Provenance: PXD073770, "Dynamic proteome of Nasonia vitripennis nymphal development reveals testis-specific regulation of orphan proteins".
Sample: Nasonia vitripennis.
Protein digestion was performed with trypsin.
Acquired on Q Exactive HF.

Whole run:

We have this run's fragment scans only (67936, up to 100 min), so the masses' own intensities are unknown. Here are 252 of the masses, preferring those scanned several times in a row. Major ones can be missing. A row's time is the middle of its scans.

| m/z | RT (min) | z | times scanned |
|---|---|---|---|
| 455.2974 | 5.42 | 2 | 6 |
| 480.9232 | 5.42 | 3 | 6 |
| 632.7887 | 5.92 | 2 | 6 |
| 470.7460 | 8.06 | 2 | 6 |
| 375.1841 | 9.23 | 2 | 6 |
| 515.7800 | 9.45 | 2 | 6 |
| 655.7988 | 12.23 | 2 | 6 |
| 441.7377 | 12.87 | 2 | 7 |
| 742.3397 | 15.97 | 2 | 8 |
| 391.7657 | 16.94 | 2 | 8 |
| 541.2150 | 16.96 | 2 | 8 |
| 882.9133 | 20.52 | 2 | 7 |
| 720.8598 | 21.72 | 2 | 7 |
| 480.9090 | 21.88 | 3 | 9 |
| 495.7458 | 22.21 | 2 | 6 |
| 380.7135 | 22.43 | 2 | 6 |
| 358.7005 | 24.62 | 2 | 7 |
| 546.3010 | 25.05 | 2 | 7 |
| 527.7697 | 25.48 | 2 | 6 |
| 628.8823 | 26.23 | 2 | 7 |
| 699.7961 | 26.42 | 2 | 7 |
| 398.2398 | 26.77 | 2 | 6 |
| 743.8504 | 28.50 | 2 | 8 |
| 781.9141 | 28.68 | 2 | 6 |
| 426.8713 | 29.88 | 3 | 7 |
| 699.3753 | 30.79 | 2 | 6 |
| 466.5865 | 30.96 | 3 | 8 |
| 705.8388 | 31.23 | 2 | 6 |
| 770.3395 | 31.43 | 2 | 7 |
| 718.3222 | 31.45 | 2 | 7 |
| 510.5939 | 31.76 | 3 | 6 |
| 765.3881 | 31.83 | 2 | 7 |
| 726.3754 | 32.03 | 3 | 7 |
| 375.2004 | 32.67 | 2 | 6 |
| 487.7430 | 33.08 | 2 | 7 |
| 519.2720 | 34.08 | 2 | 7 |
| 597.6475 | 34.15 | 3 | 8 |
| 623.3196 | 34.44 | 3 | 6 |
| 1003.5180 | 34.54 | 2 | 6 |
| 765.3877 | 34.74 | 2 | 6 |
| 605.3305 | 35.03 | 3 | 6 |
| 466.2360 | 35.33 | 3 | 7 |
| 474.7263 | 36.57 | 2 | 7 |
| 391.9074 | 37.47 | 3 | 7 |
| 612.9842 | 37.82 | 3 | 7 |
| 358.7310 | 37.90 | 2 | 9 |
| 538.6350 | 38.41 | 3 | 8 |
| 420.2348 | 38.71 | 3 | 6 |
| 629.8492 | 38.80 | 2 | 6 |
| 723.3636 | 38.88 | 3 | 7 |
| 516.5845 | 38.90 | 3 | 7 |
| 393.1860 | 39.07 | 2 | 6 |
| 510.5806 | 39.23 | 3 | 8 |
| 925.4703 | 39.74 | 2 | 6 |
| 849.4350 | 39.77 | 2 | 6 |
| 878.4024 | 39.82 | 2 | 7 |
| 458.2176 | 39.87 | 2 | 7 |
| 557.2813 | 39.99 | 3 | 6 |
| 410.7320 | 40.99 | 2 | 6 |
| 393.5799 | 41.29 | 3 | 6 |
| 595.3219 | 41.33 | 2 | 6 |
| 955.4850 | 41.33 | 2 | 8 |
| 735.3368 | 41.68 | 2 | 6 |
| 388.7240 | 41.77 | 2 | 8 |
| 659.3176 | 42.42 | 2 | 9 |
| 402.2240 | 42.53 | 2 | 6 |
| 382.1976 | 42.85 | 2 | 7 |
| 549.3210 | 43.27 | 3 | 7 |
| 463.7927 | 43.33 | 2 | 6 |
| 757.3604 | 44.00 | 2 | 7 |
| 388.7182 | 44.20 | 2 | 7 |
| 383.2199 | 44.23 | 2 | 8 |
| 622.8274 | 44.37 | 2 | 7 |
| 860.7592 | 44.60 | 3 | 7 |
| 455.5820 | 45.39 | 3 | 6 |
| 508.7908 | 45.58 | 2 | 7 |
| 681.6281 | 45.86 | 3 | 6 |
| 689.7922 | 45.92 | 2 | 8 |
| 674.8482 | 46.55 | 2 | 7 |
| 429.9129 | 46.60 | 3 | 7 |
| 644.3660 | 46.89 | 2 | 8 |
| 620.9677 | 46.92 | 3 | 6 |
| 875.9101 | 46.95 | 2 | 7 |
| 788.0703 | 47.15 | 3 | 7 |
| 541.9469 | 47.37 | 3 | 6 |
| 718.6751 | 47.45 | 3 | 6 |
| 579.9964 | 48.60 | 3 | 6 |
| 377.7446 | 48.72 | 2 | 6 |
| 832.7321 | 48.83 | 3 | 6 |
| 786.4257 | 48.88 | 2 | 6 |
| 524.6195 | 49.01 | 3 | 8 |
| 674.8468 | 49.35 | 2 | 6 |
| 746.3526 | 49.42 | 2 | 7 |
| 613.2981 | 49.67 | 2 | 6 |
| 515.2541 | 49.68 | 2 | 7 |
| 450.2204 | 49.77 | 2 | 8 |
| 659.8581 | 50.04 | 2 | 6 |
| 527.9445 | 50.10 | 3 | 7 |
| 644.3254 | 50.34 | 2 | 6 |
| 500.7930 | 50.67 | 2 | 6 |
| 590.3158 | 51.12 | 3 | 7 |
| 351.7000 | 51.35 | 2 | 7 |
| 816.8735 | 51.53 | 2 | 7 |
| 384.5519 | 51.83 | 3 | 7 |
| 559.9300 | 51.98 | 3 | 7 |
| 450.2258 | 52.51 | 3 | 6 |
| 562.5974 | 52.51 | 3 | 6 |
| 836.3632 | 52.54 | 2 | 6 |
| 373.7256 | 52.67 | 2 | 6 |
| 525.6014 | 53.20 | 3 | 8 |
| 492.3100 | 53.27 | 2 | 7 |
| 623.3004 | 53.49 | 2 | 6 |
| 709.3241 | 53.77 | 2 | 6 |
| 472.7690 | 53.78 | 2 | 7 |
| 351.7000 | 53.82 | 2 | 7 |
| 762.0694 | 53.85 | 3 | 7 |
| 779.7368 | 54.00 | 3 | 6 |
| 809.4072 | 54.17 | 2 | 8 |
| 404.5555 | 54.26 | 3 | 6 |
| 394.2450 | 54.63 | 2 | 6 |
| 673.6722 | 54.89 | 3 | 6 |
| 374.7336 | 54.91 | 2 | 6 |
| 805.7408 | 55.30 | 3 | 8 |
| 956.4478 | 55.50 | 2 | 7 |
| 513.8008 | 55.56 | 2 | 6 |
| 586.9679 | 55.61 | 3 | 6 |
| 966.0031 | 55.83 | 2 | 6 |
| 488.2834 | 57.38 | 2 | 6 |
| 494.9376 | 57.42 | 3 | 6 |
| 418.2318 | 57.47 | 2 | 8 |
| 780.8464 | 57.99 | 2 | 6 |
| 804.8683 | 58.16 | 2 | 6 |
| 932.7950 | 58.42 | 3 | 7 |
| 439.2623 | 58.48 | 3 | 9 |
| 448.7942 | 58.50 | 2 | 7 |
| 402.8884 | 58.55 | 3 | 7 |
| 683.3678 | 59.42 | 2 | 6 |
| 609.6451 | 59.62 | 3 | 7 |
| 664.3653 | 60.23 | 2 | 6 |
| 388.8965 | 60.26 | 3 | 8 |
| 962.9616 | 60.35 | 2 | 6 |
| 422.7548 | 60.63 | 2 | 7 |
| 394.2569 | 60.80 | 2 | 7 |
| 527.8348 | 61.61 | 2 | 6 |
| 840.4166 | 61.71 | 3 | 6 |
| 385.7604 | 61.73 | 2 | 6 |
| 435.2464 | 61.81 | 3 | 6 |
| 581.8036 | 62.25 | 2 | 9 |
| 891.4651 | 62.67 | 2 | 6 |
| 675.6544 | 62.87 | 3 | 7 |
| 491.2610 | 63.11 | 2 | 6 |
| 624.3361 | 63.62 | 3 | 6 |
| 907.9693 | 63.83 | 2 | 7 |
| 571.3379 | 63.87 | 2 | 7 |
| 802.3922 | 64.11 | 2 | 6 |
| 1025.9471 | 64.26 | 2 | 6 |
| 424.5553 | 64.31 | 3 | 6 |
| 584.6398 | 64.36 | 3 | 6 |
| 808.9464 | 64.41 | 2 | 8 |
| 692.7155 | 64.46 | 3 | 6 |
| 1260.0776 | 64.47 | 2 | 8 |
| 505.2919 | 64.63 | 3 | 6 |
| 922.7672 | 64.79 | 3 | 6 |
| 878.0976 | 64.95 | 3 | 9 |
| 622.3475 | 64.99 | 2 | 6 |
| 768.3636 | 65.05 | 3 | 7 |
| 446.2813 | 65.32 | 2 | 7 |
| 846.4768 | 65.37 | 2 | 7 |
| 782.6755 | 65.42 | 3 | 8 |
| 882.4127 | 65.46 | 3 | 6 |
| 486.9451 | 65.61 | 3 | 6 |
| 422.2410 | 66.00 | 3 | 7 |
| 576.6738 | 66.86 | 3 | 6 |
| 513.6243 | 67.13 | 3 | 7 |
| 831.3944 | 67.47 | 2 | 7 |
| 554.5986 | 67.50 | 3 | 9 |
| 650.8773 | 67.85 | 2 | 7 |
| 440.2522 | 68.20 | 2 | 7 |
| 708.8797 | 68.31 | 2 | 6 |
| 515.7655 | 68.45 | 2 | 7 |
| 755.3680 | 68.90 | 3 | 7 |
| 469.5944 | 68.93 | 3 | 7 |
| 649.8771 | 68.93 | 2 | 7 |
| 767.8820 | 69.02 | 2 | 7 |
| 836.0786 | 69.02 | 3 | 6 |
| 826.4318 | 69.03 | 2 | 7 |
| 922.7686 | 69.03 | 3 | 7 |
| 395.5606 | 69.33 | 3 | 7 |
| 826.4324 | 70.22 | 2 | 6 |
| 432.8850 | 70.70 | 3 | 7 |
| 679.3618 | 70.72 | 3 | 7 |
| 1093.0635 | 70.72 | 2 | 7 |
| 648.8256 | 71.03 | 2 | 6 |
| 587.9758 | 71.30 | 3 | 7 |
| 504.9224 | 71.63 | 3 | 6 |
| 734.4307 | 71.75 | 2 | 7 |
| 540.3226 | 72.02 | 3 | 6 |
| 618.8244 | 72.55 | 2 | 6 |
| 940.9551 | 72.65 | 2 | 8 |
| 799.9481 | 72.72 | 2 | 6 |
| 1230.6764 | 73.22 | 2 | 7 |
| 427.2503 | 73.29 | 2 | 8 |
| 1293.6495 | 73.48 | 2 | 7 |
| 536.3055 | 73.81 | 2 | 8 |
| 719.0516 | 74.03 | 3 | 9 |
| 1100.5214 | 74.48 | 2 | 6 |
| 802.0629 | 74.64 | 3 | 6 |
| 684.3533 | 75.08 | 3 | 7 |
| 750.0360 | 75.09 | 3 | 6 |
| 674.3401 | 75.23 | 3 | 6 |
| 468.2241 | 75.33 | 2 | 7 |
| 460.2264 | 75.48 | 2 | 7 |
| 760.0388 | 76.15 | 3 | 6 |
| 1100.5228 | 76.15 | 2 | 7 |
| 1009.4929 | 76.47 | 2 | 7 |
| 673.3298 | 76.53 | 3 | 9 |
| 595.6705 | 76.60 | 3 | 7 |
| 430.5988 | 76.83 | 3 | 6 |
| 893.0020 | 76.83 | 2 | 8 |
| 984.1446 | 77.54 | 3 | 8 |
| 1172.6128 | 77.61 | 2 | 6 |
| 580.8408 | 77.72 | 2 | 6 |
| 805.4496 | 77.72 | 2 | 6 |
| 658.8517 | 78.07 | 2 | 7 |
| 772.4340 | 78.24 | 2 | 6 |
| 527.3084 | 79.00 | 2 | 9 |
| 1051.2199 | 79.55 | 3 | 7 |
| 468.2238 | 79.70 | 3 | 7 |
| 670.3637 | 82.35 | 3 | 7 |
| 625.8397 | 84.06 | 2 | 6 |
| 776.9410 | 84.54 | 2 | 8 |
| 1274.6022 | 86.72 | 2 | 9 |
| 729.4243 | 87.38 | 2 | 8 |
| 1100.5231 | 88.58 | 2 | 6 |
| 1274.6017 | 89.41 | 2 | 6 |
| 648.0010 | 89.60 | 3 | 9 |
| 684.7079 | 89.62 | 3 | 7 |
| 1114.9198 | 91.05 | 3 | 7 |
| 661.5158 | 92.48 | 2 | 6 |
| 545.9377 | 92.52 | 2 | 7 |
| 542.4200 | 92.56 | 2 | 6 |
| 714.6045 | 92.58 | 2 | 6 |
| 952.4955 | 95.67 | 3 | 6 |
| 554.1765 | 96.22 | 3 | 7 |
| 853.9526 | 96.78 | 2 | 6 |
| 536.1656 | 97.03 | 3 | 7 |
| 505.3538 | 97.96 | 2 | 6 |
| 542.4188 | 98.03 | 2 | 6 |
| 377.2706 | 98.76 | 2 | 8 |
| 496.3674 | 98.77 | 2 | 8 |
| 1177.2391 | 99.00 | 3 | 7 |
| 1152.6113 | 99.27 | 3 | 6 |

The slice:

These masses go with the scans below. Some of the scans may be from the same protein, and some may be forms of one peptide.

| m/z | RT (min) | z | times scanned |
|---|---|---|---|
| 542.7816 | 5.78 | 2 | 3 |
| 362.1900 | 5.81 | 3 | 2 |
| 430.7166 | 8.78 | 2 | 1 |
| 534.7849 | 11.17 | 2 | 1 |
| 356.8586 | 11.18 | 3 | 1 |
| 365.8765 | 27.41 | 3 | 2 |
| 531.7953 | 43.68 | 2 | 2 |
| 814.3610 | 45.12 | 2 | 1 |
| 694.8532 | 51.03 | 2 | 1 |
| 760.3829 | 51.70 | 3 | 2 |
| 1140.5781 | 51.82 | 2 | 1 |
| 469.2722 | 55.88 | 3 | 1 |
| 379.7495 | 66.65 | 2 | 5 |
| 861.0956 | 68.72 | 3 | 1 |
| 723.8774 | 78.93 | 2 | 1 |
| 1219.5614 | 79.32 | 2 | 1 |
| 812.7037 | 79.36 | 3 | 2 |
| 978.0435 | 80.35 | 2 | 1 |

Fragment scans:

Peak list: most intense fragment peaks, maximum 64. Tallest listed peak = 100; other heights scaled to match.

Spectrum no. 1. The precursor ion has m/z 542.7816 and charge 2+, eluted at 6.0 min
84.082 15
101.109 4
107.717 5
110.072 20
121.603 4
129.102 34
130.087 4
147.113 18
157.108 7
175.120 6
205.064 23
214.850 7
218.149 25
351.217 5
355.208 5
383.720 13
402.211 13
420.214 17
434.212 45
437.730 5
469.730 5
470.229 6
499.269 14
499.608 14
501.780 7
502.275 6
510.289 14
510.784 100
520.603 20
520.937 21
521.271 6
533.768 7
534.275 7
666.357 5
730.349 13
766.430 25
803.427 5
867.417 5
Suggested sequence: RPSM[Oxidation]IEHAK (prob. 90%)
From: Trehalose-6-phosphate synthase (100120006, A0A7M7IZH9)
Labelled peaks: [(84.082, "imm(K-NH3)"), (101.109, "imm(K)"), (110.072, "imm(H)"), (129.102, "y1-H2O"), (130.087, "y1-NH3"), (147.113, "y1"), (218.149, "y2"), (355.208, "y3"), (434.212, "b7²⁺"), (469.730, "b8²⁺"), (510.784, "precursor-CH4SO²⁺"), (534.275, "precursor-NH3²⁺"), (666.357, "b6-CH4SO"), (730.349, "b6"), (867.417, "b7")]

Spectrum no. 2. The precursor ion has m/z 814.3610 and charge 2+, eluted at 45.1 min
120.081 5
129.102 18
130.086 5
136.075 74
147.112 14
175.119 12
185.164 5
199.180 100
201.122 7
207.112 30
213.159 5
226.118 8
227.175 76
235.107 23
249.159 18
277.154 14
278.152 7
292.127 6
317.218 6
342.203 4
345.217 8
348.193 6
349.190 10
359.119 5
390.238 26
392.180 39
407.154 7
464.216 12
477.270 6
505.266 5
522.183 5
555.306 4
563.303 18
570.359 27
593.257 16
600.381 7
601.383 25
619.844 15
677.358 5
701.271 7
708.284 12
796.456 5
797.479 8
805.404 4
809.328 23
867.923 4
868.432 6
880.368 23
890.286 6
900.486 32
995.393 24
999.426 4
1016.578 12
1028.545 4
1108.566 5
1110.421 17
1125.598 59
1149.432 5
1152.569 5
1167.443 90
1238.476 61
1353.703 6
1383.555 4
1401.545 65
Suggested sequence: IIYAGDDATDEDAMK (prob. 99%)
From: Trehalose-6-phosphate synthase (100120006, A0A7M7IZH9)
Labelled peaks: [(129.102, "y1-H2O"), (130.086, "y1-NH3"), (136.075, "imm(Y)"), (147.112, "y1"), (199.180, "a2"), (207.112, "YA-CO internal"), (227.175, "b2"), (235.107, "YA internal"), (249.159, "IY-CO internal"), (277.154, "IY internal"), (278.152, "y2"), (292.127, "YAG internal"), (348.193, "IYA internal"), (349.190, "y3"), (359.119, "AGDD internal"), (390.238, "b3"), (407.154, "YAGD internal"), (464.216, "y4"), (593.257, "y5"), (701.271, "y13²⁺"), (708.284, "y6"), (809.328, "y7"), (880.368, "y8"), (995.393, "y9"), (1110.421, "y10"), (1149.432, "y11-H2O"), (1167.443, "y11"), (1238.476, "y12"), (1401.545, "y13")]

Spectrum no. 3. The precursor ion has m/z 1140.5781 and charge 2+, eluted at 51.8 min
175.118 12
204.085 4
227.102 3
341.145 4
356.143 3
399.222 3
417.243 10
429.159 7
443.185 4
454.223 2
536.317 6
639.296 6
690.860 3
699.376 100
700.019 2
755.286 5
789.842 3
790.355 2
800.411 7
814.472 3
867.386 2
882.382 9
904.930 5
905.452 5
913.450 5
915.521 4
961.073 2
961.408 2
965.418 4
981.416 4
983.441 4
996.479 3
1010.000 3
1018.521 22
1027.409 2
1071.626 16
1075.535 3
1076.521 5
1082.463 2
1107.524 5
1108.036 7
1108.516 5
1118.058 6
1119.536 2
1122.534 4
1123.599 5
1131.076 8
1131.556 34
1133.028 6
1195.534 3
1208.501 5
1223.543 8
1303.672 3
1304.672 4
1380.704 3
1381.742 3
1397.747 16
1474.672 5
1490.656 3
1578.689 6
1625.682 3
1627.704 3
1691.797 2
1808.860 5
Suggested sequence: NEPIPESDPNDRTPTAGLLSR at M+1 (prob. 90%)
From: Trehalose-6-phosphate synthase (100120006, A0A7M7IZH9)
Labelled peaks: [(175.118, "y1"), (227.102, "EP internal"), (341.145, "b3"), (429.159, "PESD internal"), (454.223, "b4"), (536.317, "y10²⁺"), (639.296, "PIPESD internal"), (690.860, "y13-NH3²⁺"), (699.376, "y13²⁺"), (800.411, "y15²⁺"), (814.472, "y8"), (882.382, "b8"), (904.930, "y17-NH3²⁺"), (913.450, "y17²⁺"), (915.521, "y9"), (1010.000, "y19-NH3²⁺"), (1018.521, "y19²⁺"), (1071.626, "y10"), (1131.556, "precursor-NH3²⁺"), (1208.501, "b11"), (1380.704, "y13-NH3"), (1397.747, "y13"), (1808.860, "y17-NH3")]

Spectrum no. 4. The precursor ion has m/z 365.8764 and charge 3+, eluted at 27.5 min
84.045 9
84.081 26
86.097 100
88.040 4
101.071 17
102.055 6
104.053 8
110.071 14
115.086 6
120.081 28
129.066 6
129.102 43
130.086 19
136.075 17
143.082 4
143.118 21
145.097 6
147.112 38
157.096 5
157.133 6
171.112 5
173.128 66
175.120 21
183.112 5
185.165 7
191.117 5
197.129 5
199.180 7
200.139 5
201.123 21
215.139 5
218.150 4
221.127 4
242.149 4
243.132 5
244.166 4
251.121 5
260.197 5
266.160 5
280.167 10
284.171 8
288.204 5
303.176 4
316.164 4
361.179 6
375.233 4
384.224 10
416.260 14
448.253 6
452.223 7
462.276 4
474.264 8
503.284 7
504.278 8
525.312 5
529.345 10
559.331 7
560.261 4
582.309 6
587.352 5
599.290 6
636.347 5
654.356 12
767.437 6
Suggested sequence: TVGALEQIHK (prob. 99%)
From: Trehalose-6-phosphate synthase (100120006, A0A7M7IZH9)
Labelled peaks: [(84.045, "imm(E-H2O)"), (84.081, "imm(K-NH3)"), (86.097, "imm(L/I)"), (101.071, "imm(Q)"), (102.055, "imm(E)"), (110.071, "imm(H)"), (129.066, "GA internal"), (129.102, "y1-H2O"), (130.086, "y1-NH3"), (147.112, "y1"), (157.096, "VG internal"), (173.128, "a2"), (183.112, "b2-H2O"), (201.123, "b2"), (215.139, "LE-CO internal"), (242.149, "QI internal"), (243.132, "LE internal"), (266.160, "y2-H2O"), (284.171, "y2"), (384.224, "y6²⁺"), (448.253, "y8²⁺"), (525.312, "y4"), (636.347, "y5-H2O"), (654.356, "y5"), (767.437, "y6")]

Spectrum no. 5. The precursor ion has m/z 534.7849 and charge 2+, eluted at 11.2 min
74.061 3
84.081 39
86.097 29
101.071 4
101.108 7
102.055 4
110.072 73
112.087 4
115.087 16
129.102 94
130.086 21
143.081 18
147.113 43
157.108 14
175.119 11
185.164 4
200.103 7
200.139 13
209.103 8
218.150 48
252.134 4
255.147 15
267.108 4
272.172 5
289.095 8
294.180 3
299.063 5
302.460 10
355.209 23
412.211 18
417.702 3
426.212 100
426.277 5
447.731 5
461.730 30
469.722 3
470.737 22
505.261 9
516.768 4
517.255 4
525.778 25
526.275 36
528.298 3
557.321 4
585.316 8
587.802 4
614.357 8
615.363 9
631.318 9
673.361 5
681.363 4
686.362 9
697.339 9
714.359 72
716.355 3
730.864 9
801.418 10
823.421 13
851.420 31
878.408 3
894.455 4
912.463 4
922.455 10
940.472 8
Relative to scan 1, this peptide measures about 15.99 Da lighter. Recurring here: scan 1's y1, y2 and y3. Moved by the same mass, divided by the ion's charge: scan 1's b6 to 714.359, b7 to 851.420, b7²⁺ to 426.212, b8²⁺ to 461.730.
Suggested sequence: RPSMIEHAK (prob. 99%)
From: Trehalose-6-phosphate synthase (100120006, A0A7M7IZH9)
Labelled peaks: [(84.081, "imm(K-NH3)"), (86.097, "imm(L/I)"), (101.108, "imm(K)"), (102.055, "imm(E)"), (110.072, "imm(H)"), (112.087, "imm(R-NH3)"), (129.102, "y1-H2O"), (130.086, "y1-NH3"), (147.113, "y1"), (200.139, "y2-H2O"), (209.103, "HA internal"), (218.150, "y2"), (267.108, "EH internal"), (355.209, "y3"), (417.702, "b7-NH3²⁺"), (426.212, "b7²⁺"), (447.731, "y8-H2O²⁺"), (461.730, "b8²⁺"), (525.778, "precursor-H2O²⁺"), (526.275, "precursor-NH3²⁺"), (557.321, "a5"), (585.316, "b5"), (686.362, "a6"), (697.339, "b6-NH3"), (714.359, "b6"), (823.421, "a7"), (851.420, "b7"), (894.455, "y8-H2O"), (912.463, "y8"), (922.455, "b8")]

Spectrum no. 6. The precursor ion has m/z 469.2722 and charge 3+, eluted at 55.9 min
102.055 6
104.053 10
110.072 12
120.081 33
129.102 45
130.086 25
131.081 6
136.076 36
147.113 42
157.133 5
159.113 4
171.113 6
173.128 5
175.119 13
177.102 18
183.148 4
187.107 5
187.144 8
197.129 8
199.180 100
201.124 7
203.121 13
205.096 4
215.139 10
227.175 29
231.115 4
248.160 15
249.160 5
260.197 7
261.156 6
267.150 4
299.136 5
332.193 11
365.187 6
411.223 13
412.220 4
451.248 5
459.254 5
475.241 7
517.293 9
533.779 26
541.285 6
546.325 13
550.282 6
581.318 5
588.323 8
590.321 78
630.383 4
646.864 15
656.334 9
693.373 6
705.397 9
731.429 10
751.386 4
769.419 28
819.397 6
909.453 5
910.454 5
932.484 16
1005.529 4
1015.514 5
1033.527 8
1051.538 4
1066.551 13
Suggested sequence: IILGVDRLDYTK (prob. 99%)
From: Trehalose-6-phosphate synthase (100120006, A0A7M7IZH9)
Labelled peaks: [(129.102, "y1-H2O"), (130.086, "y1-NH3"), (136.076, "imm(Y)"), (147.113, "y1"), (171.113, "LG internal"), (199.180, "a2"), (227.175, "b2"), (248.160, "y2"), (411.223, "y3"), (533.779, "y9²⁺"), (581.318, "y10-H2O²⁺"), (590.321, "y10²⁺"), (646.864, "y11²⁺"), (910.454, "y7"), (1066.551, "y9")]

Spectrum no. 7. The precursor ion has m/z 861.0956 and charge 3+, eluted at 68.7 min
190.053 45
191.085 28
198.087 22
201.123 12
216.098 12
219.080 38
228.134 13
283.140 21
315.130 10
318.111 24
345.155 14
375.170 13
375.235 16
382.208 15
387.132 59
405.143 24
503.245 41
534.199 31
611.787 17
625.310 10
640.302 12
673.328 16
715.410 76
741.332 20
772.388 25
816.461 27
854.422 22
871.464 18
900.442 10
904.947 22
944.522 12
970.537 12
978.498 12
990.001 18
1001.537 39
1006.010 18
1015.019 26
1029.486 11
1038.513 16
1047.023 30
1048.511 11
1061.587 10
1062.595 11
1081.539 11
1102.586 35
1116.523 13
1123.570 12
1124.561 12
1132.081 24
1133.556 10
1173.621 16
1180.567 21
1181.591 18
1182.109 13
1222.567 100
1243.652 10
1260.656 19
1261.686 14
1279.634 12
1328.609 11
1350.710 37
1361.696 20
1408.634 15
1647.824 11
Suggested sequence: SMVGINGITYAGNHGLEILHPDGSK at M+1 (prob. 80%); alternatively SMVGIN[Deamidated]GITYAGNHGLEILHPDGSK (prob. 10%)
A deamidated peptide is hard to tell from a heavier isotope of the unmodified one.
From: Trehalose-6-phosphate synthase (100120006, A0A7M7IZH9)
Labelled peaks (best match): [(191.085, "a2"), (219.080, "b2"), (375.170, "b4"), (503.245, "y5"), (640.302, "y6"), (854.422, "y16²⁺"), (904.947, "y17²⁺"), (978.498, "y9-NH3"), (990.001, "y19²⁺"), (1038.513, "y20-NH3²⁺"), (1047.023, "y20²⁺"), (1123.570, "y22-NH3²⁺"), (1132.081, "y22²⁺")]

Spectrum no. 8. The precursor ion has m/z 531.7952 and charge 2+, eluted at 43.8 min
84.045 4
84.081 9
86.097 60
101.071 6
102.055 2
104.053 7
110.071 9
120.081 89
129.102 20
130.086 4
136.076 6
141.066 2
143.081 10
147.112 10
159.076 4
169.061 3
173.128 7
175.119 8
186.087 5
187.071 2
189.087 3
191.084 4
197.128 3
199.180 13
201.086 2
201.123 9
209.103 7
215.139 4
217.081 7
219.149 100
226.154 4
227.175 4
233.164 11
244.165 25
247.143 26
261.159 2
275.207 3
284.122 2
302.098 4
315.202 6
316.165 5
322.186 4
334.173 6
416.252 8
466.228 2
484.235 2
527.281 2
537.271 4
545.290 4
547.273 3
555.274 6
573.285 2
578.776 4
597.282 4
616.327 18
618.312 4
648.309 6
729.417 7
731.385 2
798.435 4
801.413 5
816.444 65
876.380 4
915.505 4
Suggested sequence: FVSLAETAPK (prob. 99%)
From: Trehalose-6-phosphate synthase (100120006, A0A7M7IZH9)
Labelled peaks: [(84.045, "imm(E-H2O)"), (84.081, "imm(K-NH3)"), (86.097, "imm(L/I)"), (102.055, "imm(E)"), (120.081, "imm(F)"), (129.102, "y1-H2O"), (130.086, "y1-NH3"), (147.112, "y1"), (173.128, "SL-CO internal"), (201.086, "AE internal"), (201.123, "SL internal"), (219.149, "a2"), (226.154, "y2-H2O"), (244.165, "y2"), (247.143, "b2"), (315.202, "y3"), (316.165, "b3-H2O"), (334.173, "b3"), (416.252, "y4"), (527.281, "y5-H2O"), (545.290, "y5"), (616.327, "y6"), (729.417, "y7"), (798.435, "y8-H2O"), (801.413, "b8-H2O"), (816.444, "y8"), (915.505, "y9")]

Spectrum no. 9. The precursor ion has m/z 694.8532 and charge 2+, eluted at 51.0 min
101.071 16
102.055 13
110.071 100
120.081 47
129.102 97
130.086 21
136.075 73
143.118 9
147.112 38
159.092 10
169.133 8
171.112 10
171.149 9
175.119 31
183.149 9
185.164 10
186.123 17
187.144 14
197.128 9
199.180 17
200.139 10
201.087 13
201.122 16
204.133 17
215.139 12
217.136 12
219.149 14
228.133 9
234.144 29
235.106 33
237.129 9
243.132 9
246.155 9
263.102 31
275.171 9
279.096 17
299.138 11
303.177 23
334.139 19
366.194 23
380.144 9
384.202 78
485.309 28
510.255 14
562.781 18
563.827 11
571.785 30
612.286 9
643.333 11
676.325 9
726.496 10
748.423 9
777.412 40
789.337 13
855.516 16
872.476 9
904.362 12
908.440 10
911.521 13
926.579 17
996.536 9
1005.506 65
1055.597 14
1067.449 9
Suggested sequence: FVHPMPAVFESK (prob. 99%)
From: Trehalose-6-phosphate synthase (100120006, A0A7M7IZH9)
Labelled peaks: [(102.055, "imm(E)"), (110.071, "imm(H)"), (120.081, "imm(F)"), (129.102, "y1-H2O"), (130.086, "y1-NH3"), (147.112, "y1"), (219.149, "a2"), (234.144, "y2"), (366.194, "b3-H2O"), (384.202, "b3"), (510.255, "y4"), (562.781, "y10-H2O²⁺"), (571.785, "y10²⁺"), (777.412, "y7"), (1005.506, "y9")]

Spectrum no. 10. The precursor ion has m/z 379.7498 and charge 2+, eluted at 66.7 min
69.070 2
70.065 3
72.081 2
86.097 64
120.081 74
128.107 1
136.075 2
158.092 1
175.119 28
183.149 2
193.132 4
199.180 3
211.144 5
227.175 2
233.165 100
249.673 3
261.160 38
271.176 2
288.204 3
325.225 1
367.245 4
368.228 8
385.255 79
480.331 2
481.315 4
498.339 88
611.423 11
Suggested sequence: unknown

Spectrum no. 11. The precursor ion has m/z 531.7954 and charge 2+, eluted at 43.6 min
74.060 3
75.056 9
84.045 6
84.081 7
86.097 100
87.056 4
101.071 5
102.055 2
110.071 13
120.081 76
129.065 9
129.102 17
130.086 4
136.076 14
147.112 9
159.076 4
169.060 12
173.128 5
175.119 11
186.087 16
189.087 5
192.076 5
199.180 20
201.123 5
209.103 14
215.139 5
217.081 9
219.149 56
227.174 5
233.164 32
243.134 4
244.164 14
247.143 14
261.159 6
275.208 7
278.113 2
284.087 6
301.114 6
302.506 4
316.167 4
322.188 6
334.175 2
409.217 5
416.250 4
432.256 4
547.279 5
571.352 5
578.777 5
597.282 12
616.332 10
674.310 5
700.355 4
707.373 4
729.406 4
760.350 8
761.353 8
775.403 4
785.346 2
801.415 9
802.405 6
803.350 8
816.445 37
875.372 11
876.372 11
Same precursor as scan 8 and at about the same time. Shared peaks include scan 8's b2, b3, y1, y2, y4, y6, y7 and y8.
Suggested sequence: FVSLAETAPK (prob. 99%)
From: Trehalose-6-phosphate synthase (100120006, A0A7M7IZH9)
Labelled peaks: [(74.060, "imm(T)"), (84.045, "imm(E-H2O)"), (84.081, "imm(K-NH3)"), (86.097, "imm(L/I)"), (102.055, "imm(E)"), (120.081, "imm(F)"), (129.102, "y1-H2O"), (130.086, "y1-NH3"), (147.112, "y1"), (173.128, "SL-CO internal"), (201.123, "SL internal"), (219.149, "a2"), (244.164, "y2"), (247.143, "b2"), (316.167, "b3-H2O"), (334.175, "b3"), (416.250, "y4"), (616.332, "y6"), (729.406, "y7"), (801.415, "b8-H2O"), (816.445, "y8")]
Probable second peptide in the scan: GQDYGMFSR, charge 2, m/z 530.73; its peaks: y1 175.119, b2 186.087, b3 301.114, y3 409.217, y5 597.282, y7 875.372

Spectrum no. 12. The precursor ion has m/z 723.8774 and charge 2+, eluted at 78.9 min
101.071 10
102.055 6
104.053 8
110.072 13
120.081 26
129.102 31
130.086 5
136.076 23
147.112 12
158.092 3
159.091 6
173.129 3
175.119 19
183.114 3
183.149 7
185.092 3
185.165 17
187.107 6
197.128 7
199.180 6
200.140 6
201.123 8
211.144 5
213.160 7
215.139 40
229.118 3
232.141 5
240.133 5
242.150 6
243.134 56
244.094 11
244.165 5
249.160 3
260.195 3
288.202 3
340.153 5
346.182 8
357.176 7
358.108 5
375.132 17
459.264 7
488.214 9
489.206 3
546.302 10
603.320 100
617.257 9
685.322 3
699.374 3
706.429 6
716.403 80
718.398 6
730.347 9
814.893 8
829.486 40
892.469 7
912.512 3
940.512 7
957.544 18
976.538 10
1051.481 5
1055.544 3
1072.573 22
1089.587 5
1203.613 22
Suggested sequence: LEMDQLIGSINGR at M+1 (prob. 99%)
From: Trehalose-6-phosphate synthase (100120006, A0A7M7IZH9)
Labelled peaks: [(101.071, "imm(Q)"), (102.055, "imm(E)"), (104.053, "imm(M)"), (158.092, "y1-NH3"), (173.129, "SI-CO internal"), (175.119, "y1"), (183.114, "SI-H2O internal"), (201.123, "SI internal"), (215.139, "a2"), (232.141, "y2"), (242.150, "QL internal"), (243.134, "b2"), (244.094, "DQ internal"), (346.182, "y3"), (357.176, "DQL internal"), (375.132, "MDQ internal"), (459.264, "y4"), (488.214, "MDQL internal"), (489.206, "b4"), (546.302, "y5"), (603.320, "y6"), (617.257, "b5"), (699.374, "y7-NH3"), (716.403, "y7"), (730.347, "b6"), (829.486, "y8"), (940.512, "y9-NH3"), (957.544, "y9"), (1055.544, "y10-NH3"), (1072.573, "y10"), (1203.613, "y11")]

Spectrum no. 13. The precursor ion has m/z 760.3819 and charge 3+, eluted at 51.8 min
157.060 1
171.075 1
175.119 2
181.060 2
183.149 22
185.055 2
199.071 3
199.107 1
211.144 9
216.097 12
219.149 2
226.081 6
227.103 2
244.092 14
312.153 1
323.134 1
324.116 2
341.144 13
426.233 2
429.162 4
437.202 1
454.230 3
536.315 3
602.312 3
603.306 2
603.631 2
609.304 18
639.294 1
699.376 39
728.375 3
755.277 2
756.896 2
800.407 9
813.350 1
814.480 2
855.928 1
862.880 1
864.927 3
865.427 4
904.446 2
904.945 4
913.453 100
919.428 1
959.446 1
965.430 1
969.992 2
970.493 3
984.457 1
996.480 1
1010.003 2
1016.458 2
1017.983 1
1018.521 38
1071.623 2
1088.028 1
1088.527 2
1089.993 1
Suggested sequence: NEPIPESDPNDRTPTAGLLSR (prob. 99%)
From: Trehalose-6-phosphate synthase (100120006, A0A7M7IZH9)
Labelled peaks: [(175.119, "y1"), (183.149, "PI-CO internal"), (199.107, "TP internal"), (211.144, "PI internal"), (216.097, "a2"), (226.081, "b2-H2O"), (227.103, "EP internal"), (244.092, "b2"), (323.134, "b3-H2O"), (324.116, "b3-NH3"), (341.144, "b3"), (426.233, "a4"), (429.162, "PESD internal"), (437.202, "b4-NH3"), (454.230, "b4"), (536.315, "y10²⁺"), (639.294, "PIPESD internal"), (699.376, "y13²⁺"), (756.896, "y14²⁺"), (800.407, "y15²⁺"), (814.480, "y8"), (855.928, "y16-H2O²⁺"), (864.927, "y16²⁺"), (865.427, "y16²⁺ 13C"), (904.446, "y17-H2O²⁺"), (904.945, "y17-NH3²⁺"), (913.453, "y17²⁺"), (969.992, "y18²⁺"), (970.493, "y18²⁺ 13C"), (1010.003, "y19-NH3²⁺"), (1018.521, "y19²⁺"), (1071.623, "y10")]

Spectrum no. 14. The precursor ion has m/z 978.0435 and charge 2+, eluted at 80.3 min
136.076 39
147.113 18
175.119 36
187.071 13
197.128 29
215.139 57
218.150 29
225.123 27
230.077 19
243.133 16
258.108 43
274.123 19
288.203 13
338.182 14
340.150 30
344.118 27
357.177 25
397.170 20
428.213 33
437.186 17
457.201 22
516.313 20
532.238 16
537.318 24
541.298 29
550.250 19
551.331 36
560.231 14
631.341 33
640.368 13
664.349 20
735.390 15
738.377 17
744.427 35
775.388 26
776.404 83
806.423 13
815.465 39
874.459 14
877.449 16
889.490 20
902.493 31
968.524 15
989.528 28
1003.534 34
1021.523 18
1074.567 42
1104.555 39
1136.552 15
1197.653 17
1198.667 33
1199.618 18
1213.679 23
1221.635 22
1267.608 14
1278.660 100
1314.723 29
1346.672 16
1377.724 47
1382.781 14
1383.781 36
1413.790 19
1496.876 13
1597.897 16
Suggested sequence: DAAVALVTPLRDGMNLVAK at M+1 (prob. 99%)
From: Trehalose-6-phosphate synthase (100120006, A0A7M7IZH9)
Labelled peaks: [(147.113, "y1"), (187.071, "b2"), (218.150, "y2"), (258.108, "b3"), (357.177, "b4"), (428.213, "b5"), (541.298, "b6"), (640.368, "b7"), (1003.534, "y9"), (1213.679, "y11"), (1314.723, "y12"), (1413.790, "y13"), (1597.897, "y15")]

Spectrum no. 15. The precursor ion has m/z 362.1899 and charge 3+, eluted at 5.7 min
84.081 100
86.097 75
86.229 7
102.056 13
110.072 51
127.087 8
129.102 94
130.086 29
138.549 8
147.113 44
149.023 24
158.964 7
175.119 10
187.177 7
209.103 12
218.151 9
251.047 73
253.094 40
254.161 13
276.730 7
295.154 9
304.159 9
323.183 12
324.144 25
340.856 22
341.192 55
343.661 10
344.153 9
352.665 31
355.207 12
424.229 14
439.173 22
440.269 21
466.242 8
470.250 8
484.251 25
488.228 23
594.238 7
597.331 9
The same neutral mass as scan 1, in a different charge state and at about the same time. Shared peaks include that scan's y1, y2 and y3.
Suggested sequence: RPSM[Oxidation]IEHAK (prob. 99%)
From: Trehalose-6-phosphate synthase (100120006, A0A7M7IZH9)
Labelled peaks: [(84.081, "imm(K-NH3)"), (86.097, "imm(L/I)"), (102.056, "imm(E)"), (110.072, "imm(H)"), (129.102, "y1-H2O"), (130.086, "y1-NH3"), (147.113, "y1"), (218.151, "y2"), (254.161, "b2"), (323.183, "b3-H2O"), (340.856, "precursor-CH4SO³⁺"), (341.192, "b3"), (355.207, "y3"), (424.229, "b4-CH4SO"), (466.242, "y4-H2O"), (484.251, "y4"), (488.228, "b4"), (597.331, "y5")]

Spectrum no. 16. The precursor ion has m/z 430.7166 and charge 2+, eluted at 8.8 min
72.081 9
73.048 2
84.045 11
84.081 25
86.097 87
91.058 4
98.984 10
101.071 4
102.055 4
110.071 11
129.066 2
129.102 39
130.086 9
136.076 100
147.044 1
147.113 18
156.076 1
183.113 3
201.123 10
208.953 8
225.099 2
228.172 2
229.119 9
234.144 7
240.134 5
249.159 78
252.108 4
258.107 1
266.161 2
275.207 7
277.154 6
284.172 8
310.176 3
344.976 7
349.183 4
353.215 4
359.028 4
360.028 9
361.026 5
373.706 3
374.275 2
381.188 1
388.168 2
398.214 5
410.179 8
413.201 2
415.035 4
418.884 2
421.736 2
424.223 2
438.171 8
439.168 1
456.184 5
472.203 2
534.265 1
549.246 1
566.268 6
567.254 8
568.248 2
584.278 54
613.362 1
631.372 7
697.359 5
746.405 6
Suggested sequence: YIGENHK (prob. 99%)
From: Trehalose-6-phosphate synthase (100120006, A0A7M7IZH9)
Labelled peaks: [(84.045, "imm(E-H2O)"), (84.081, "imm(K-NH3)"), (86.097, "imm(L/I)"), (102.055, "imm(E)"), (110.071, "imm(H)"), (129.102, "y1-H2O"), (130.086, "y1-NH3"), (136.076, "imm(Y)"), (147.113, "y1"), (249.159, "a2"), (252.108, "NH internal"), (266.161, "y2-H2O"), (277.154, "b2"), (284.172, "y2"), (349.183, "y6²⁺"), (381.188, "y3-NH3"), (398.214, "y3"), (438.171, "GENH internal"), (566.268, "y5-H2O"), (567.254, "y5-NH3"), (584.278, "y5"), (697.359, "y6")]

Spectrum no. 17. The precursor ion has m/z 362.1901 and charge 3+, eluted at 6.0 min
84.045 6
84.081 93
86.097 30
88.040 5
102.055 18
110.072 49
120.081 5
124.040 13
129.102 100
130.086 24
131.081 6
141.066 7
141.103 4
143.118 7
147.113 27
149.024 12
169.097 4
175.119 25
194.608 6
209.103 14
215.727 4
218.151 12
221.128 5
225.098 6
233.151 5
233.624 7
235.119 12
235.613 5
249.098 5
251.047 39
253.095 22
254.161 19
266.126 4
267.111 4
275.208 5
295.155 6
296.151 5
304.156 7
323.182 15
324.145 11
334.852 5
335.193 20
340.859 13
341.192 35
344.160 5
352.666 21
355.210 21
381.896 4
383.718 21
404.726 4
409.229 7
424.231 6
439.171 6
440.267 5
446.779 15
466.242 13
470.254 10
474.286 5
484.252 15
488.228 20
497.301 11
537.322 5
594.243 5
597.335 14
Same neutral mass as scan 1, in a different charge state and at about the same time. The peaks in common include scan 1's y1, y2 and y3.
Suggested sequence: RPSM[Oxidation]IEHAK (prob. 99%)
From: Trehalose-6-phosphate synthase (100120006, A0A7M7IZH9)
Labelled peaks: [(84.045, "imm(E-H2O)"), (84.081, "imm(K-NH3)"), (86.097, "imm(L/I)"), (102.055, "imm(E)"), (110.072, "imm(H)"), (129.102, "y1-H2O"), (130.086, "y1-NH3"), (147.113, "y1"), (218.151, "y2"), (233.624, "y4-H2O²⁺"), (235.613, "b4-H2O²⁺"), (254.161, "b2"), (323.182, "b3-H2O"), (340.859, "precursor-CH4SO³⁺"), (341.192, "b3"), (355.210, "y3"), (424.231, "b4-CH4SO"), (466.242, "y4-H2O"), (484.252, "y4"), (488.228, "b4"), (597.335, "y5")]

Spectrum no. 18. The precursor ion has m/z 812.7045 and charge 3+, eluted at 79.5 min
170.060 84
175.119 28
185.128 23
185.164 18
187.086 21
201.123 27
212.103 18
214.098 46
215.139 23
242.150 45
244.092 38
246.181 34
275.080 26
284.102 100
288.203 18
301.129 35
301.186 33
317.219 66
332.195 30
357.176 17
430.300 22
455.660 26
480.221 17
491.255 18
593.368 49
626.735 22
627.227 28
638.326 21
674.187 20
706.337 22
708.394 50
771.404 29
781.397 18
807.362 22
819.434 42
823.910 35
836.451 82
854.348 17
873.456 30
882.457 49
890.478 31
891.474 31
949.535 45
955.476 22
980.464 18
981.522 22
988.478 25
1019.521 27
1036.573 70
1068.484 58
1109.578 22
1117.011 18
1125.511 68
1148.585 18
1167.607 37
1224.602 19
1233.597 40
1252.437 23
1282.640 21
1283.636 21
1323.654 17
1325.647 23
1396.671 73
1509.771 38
Suggested sequence: WNC[Carbamidomethyl]DDVHINDMSLQDYIAVK (prob. 99%)
From: Small ribosomal subunit protein uS7 domain-containing protein (100114592, A0A7M7Q4S7)
Labelled peaks: [(185.128, "IA internal"), (201.123, "SL internal"), (242.150, "LQ internal"), (244.092, "QD internal"), (246.181, "y2"), (275.080, "NC[Carbamidomethyl] internal"), (284.102, "b2-NH3"), (301.129, "b2"), (317.219, "y3"), (357.176, "LQD internal"), (430.300, "y4"), (455.660, "b7-NH3²⁺"), (480.221, "HIND internal"), (593.368, "y5"), (626.735, "b10-NH3²⁺"), (674.187, "b5-NH3"), (708.394, "y6"), (819.434, "y7-NH3"), (823.910, "y14²⁺"), (836.451, "y7"), (873.456, "y15²⁺"), (949.535, "y8"), (988.478, "y17²⁺"), (1019.521, "y9-NH3"), (1036.573, "y9"), (1068.484, "y18²⁺"), (1117.011, "y19-NH3²⁺"), (1125.511, "y19²⁺"), (1167.607, "y10"), (1282.640, "y11"), (1283.636, "y11 13C"), (1396.671, "y12"), (1509.771, "y13")]

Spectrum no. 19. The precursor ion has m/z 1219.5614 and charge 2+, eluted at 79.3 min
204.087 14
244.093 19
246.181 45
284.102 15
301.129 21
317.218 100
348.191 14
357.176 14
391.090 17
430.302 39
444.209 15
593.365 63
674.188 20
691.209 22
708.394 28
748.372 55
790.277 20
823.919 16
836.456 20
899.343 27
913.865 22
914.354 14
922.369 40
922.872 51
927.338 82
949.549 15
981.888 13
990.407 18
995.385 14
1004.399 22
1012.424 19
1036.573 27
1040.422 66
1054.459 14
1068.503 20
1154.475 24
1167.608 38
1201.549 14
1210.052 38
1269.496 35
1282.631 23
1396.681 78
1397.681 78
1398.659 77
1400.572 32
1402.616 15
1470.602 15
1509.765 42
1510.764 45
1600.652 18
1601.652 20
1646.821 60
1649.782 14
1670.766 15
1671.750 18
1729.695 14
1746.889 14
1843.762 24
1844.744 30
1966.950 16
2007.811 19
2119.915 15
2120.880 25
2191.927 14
Suggested sequence: WNC[Carbamidomethyl]DDVHINDMSLQDYIAVK at M+2 (prob. 99%)
From: Small ribosomal subunit protein uS7 domain-containing protein (100114592, A0A7M7Q4S7)
Labelled peaks: [(244.093, "QD internal"), (246.181, "y2"), (284.102, "b2-NH3"), (301.129, "b2"), (317.218, "y3"), (348.191, "YIA internal"), (357.176, "LQD internal"), (391.090, "C[Carbamidomethyl]DD internal"), (430.302, "y4"), (444.209, "SLQD internal"), (593.365, "y5"), (674.188, "b5-NH3"), (691.209, "b5"), (708.394, "y6"), (790.277, "b6"), (823.919, "y14²⁺"), (836.456, "y7"), (899.343, "a7"), (913.865, "b15-NH3²⁺"), (922.369, "b15²⁺"), (922.872, "b15²⁺ 13C"), (927.338, "b7"), (949.549, "y8"), (995.385, "b16-NH3²⁺"), (1012.424, "a8"), (1036.573, "y9"), (1040.422, "b8"), (1068.503, "y18²⁺"), (1154.475, "b9"), (1167.608, "y10"), (1210.052, "precursor-NH3²⁺"), (1269.496, "b10"), (1282.631, "y11"), (1396.681, "y12"), (1397.681, "y12 13C"), (1509.765, "y13"), (1510.764, "y13 13C"), (1600.652, "b13"), (1601.652, "b13 13C"), (1646.821, "y14"), (1843.762, "b15"), (2119.915, "b17")]

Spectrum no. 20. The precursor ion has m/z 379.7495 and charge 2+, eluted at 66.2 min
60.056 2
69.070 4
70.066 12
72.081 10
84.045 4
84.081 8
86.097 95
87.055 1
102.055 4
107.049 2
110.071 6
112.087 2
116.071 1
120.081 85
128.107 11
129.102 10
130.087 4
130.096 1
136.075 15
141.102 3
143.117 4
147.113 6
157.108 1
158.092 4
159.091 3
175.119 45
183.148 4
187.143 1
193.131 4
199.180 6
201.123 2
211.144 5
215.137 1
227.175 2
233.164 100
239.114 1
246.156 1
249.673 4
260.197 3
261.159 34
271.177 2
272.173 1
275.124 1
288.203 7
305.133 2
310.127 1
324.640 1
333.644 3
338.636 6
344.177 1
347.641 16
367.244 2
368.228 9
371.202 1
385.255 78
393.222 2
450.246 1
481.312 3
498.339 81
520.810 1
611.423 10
Suggested sequence: unidentified

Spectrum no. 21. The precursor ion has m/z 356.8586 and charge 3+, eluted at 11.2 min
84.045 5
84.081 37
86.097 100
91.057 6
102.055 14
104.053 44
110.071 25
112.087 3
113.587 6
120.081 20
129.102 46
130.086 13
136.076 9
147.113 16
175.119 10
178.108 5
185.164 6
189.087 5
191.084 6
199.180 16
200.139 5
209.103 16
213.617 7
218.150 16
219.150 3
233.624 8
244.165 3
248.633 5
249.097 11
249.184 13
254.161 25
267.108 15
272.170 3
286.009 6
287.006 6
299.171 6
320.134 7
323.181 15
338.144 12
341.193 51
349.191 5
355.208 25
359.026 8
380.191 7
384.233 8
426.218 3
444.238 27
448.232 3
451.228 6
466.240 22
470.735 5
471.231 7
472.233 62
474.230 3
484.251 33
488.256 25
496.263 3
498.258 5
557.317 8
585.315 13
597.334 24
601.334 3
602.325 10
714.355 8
The same neutral mass as scan 5, in a different charge state and at about the same time. Shared peaks include scan 5's b5, b6, y1, y2 and y3.
Suggested sequence: RPSMIEHAK (prob. 99%)
From: Trehalose-6-phosphate synthase (100120006, A0A7M7IZH9)
Labelled peaks: [(84.045, "imm(E-H2O)"), (84.081, "imm(K-NH3)"), (86.097, "imm(L/I)"), (102.055, "imm(E)"), (104.053, "imm(M)"), (110.071, "imm(H)"), (112.087, "imm(R-NH3)"), (129.102, "y1-H2O"), (130.086, "y1-NH3"), (147.113, "y1"), (178.108, "y3²⁺"), (200.139, "y2-H2O"), (209.103, "HA internal"), (218.150, "y2"), (233.624, "y4-H2O²⁺"), (249.097, "EH-H2O internal"), (254.161, "b2"), (267.108, "EH internal"), (299.171, "y5²⁺"), (320.134, "EHA-H2O internal"), (323.181, "b3-H2O"), (338.144, "EHA internal"), (341.193, "b3"), (355.208, "y3"), (380.191, "IEH internal"), (444.238, "a4"), (451.228, "IEHA internal"), (466.240, "y4-H2O"), (472.233, "b4"), (484.251, "y4"), (585.315, "b5"), (597.334, "y5"), (714.355, "b6")]

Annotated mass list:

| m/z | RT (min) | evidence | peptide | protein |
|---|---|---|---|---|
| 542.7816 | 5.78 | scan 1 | RPSM[Oxidation]IEHAK | Trehalose-6-phosphate synthase (A0A7M7IZH9) |
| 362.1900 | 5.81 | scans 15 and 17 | RPSM[Oxidation]IEHAK | Trehalose-6-phosphate synthase (A0A7M7IZH9) |
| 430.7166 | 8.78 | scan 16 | YIGENHK | Trehalose-6-phosphate synthase (A0A7M7IZH9) |
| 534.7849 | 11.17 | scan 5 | RPSMIEHAK | Trehalose-6-phosphate synthase (A0A7M7IZH9) |
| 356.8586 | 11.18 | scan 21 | RPSMIEHAK | Trehalose-6-phosphate synthase (A0A7M7IZH9) |
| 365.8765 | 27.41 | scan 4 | TVGALEQIHK | Trehalose-6-phosphate synthase (A0A7M7IZH9) |
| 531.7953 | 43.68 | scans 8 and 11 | FVSLAETAPK | Trehalose-6-phosphate synthase (A0A7M7IZH9) |
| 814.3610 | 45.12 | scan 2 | IIYAGDDATDEDAMK | Trehalose-6-phosphate synthase (A0A7M7IZH9) |
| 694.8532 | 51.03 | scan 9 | FVHPMPAVFESK | Trehalose-6-phosphate synthase (A0A7M7IZH9) |
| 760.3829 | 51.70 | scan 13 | NEPIPESDPNDRTPTAGLLSR | Trehalose-6-phosphate synthase (A0A7M7IZH9) |
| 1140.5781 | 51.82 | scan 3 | NEPIPESDPNDRTPTAGLLSR at M+1 | Trehalose-6-phosphate synthase (A0A7M7IZH9) |
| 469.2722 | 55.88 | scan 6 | IILGVDRLDYTK | Trehalose-6-phosphate synthase (A0A7M7IZH9) |
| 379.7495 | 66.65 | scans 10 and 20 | unknown | - |
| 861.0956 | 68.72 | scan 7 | SMVGINGITYAGNHGLEILHPDGSK at M+1 (uncertain) | Trehalose-6-phosphate synthase (A0A7M7IZH9) |
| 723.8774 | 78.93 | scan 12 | LEMDQLIGSINGR at M+1 | Trehalose-6-phosphate synthase (A0A7M7IZH9) |
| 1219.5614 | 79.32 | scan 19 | WNC[Carbamidomethyl]DDVHINDMSLQDYIAVK at M+2 | Small ribosomal subunit protein uS7 domain-containing protein (A0A7M7Q4S7) |
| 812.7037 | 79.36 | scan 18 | WNC[Carbamidomethyl]DDVHINDMSLQDYIAVK | Small ribosomal subunit protein uS7 domain-containing protein (A0A7M7Q4S7) |
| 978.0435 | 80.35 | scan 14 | DAAVALVTPLRDGMNLVAK at M+1 | Trehalose-6-phosphate synthase (A0A7M7IZH9) |

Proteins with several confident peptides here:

- Scans 1, 2, 3, 4, 5, 6, 7, 8, 9, 11, 12, 13, 14, 15, 16, 17 and 21: 11 peptides of Trehalose-6-phosphate synthase (100120006, A0A7M7IZH9). These scans cover residues 69-89, 145-154, 277-286, 294-305, 349-361, 388-406, 517-523, 578-614, 652-660 and 709-723 of its 798 residues.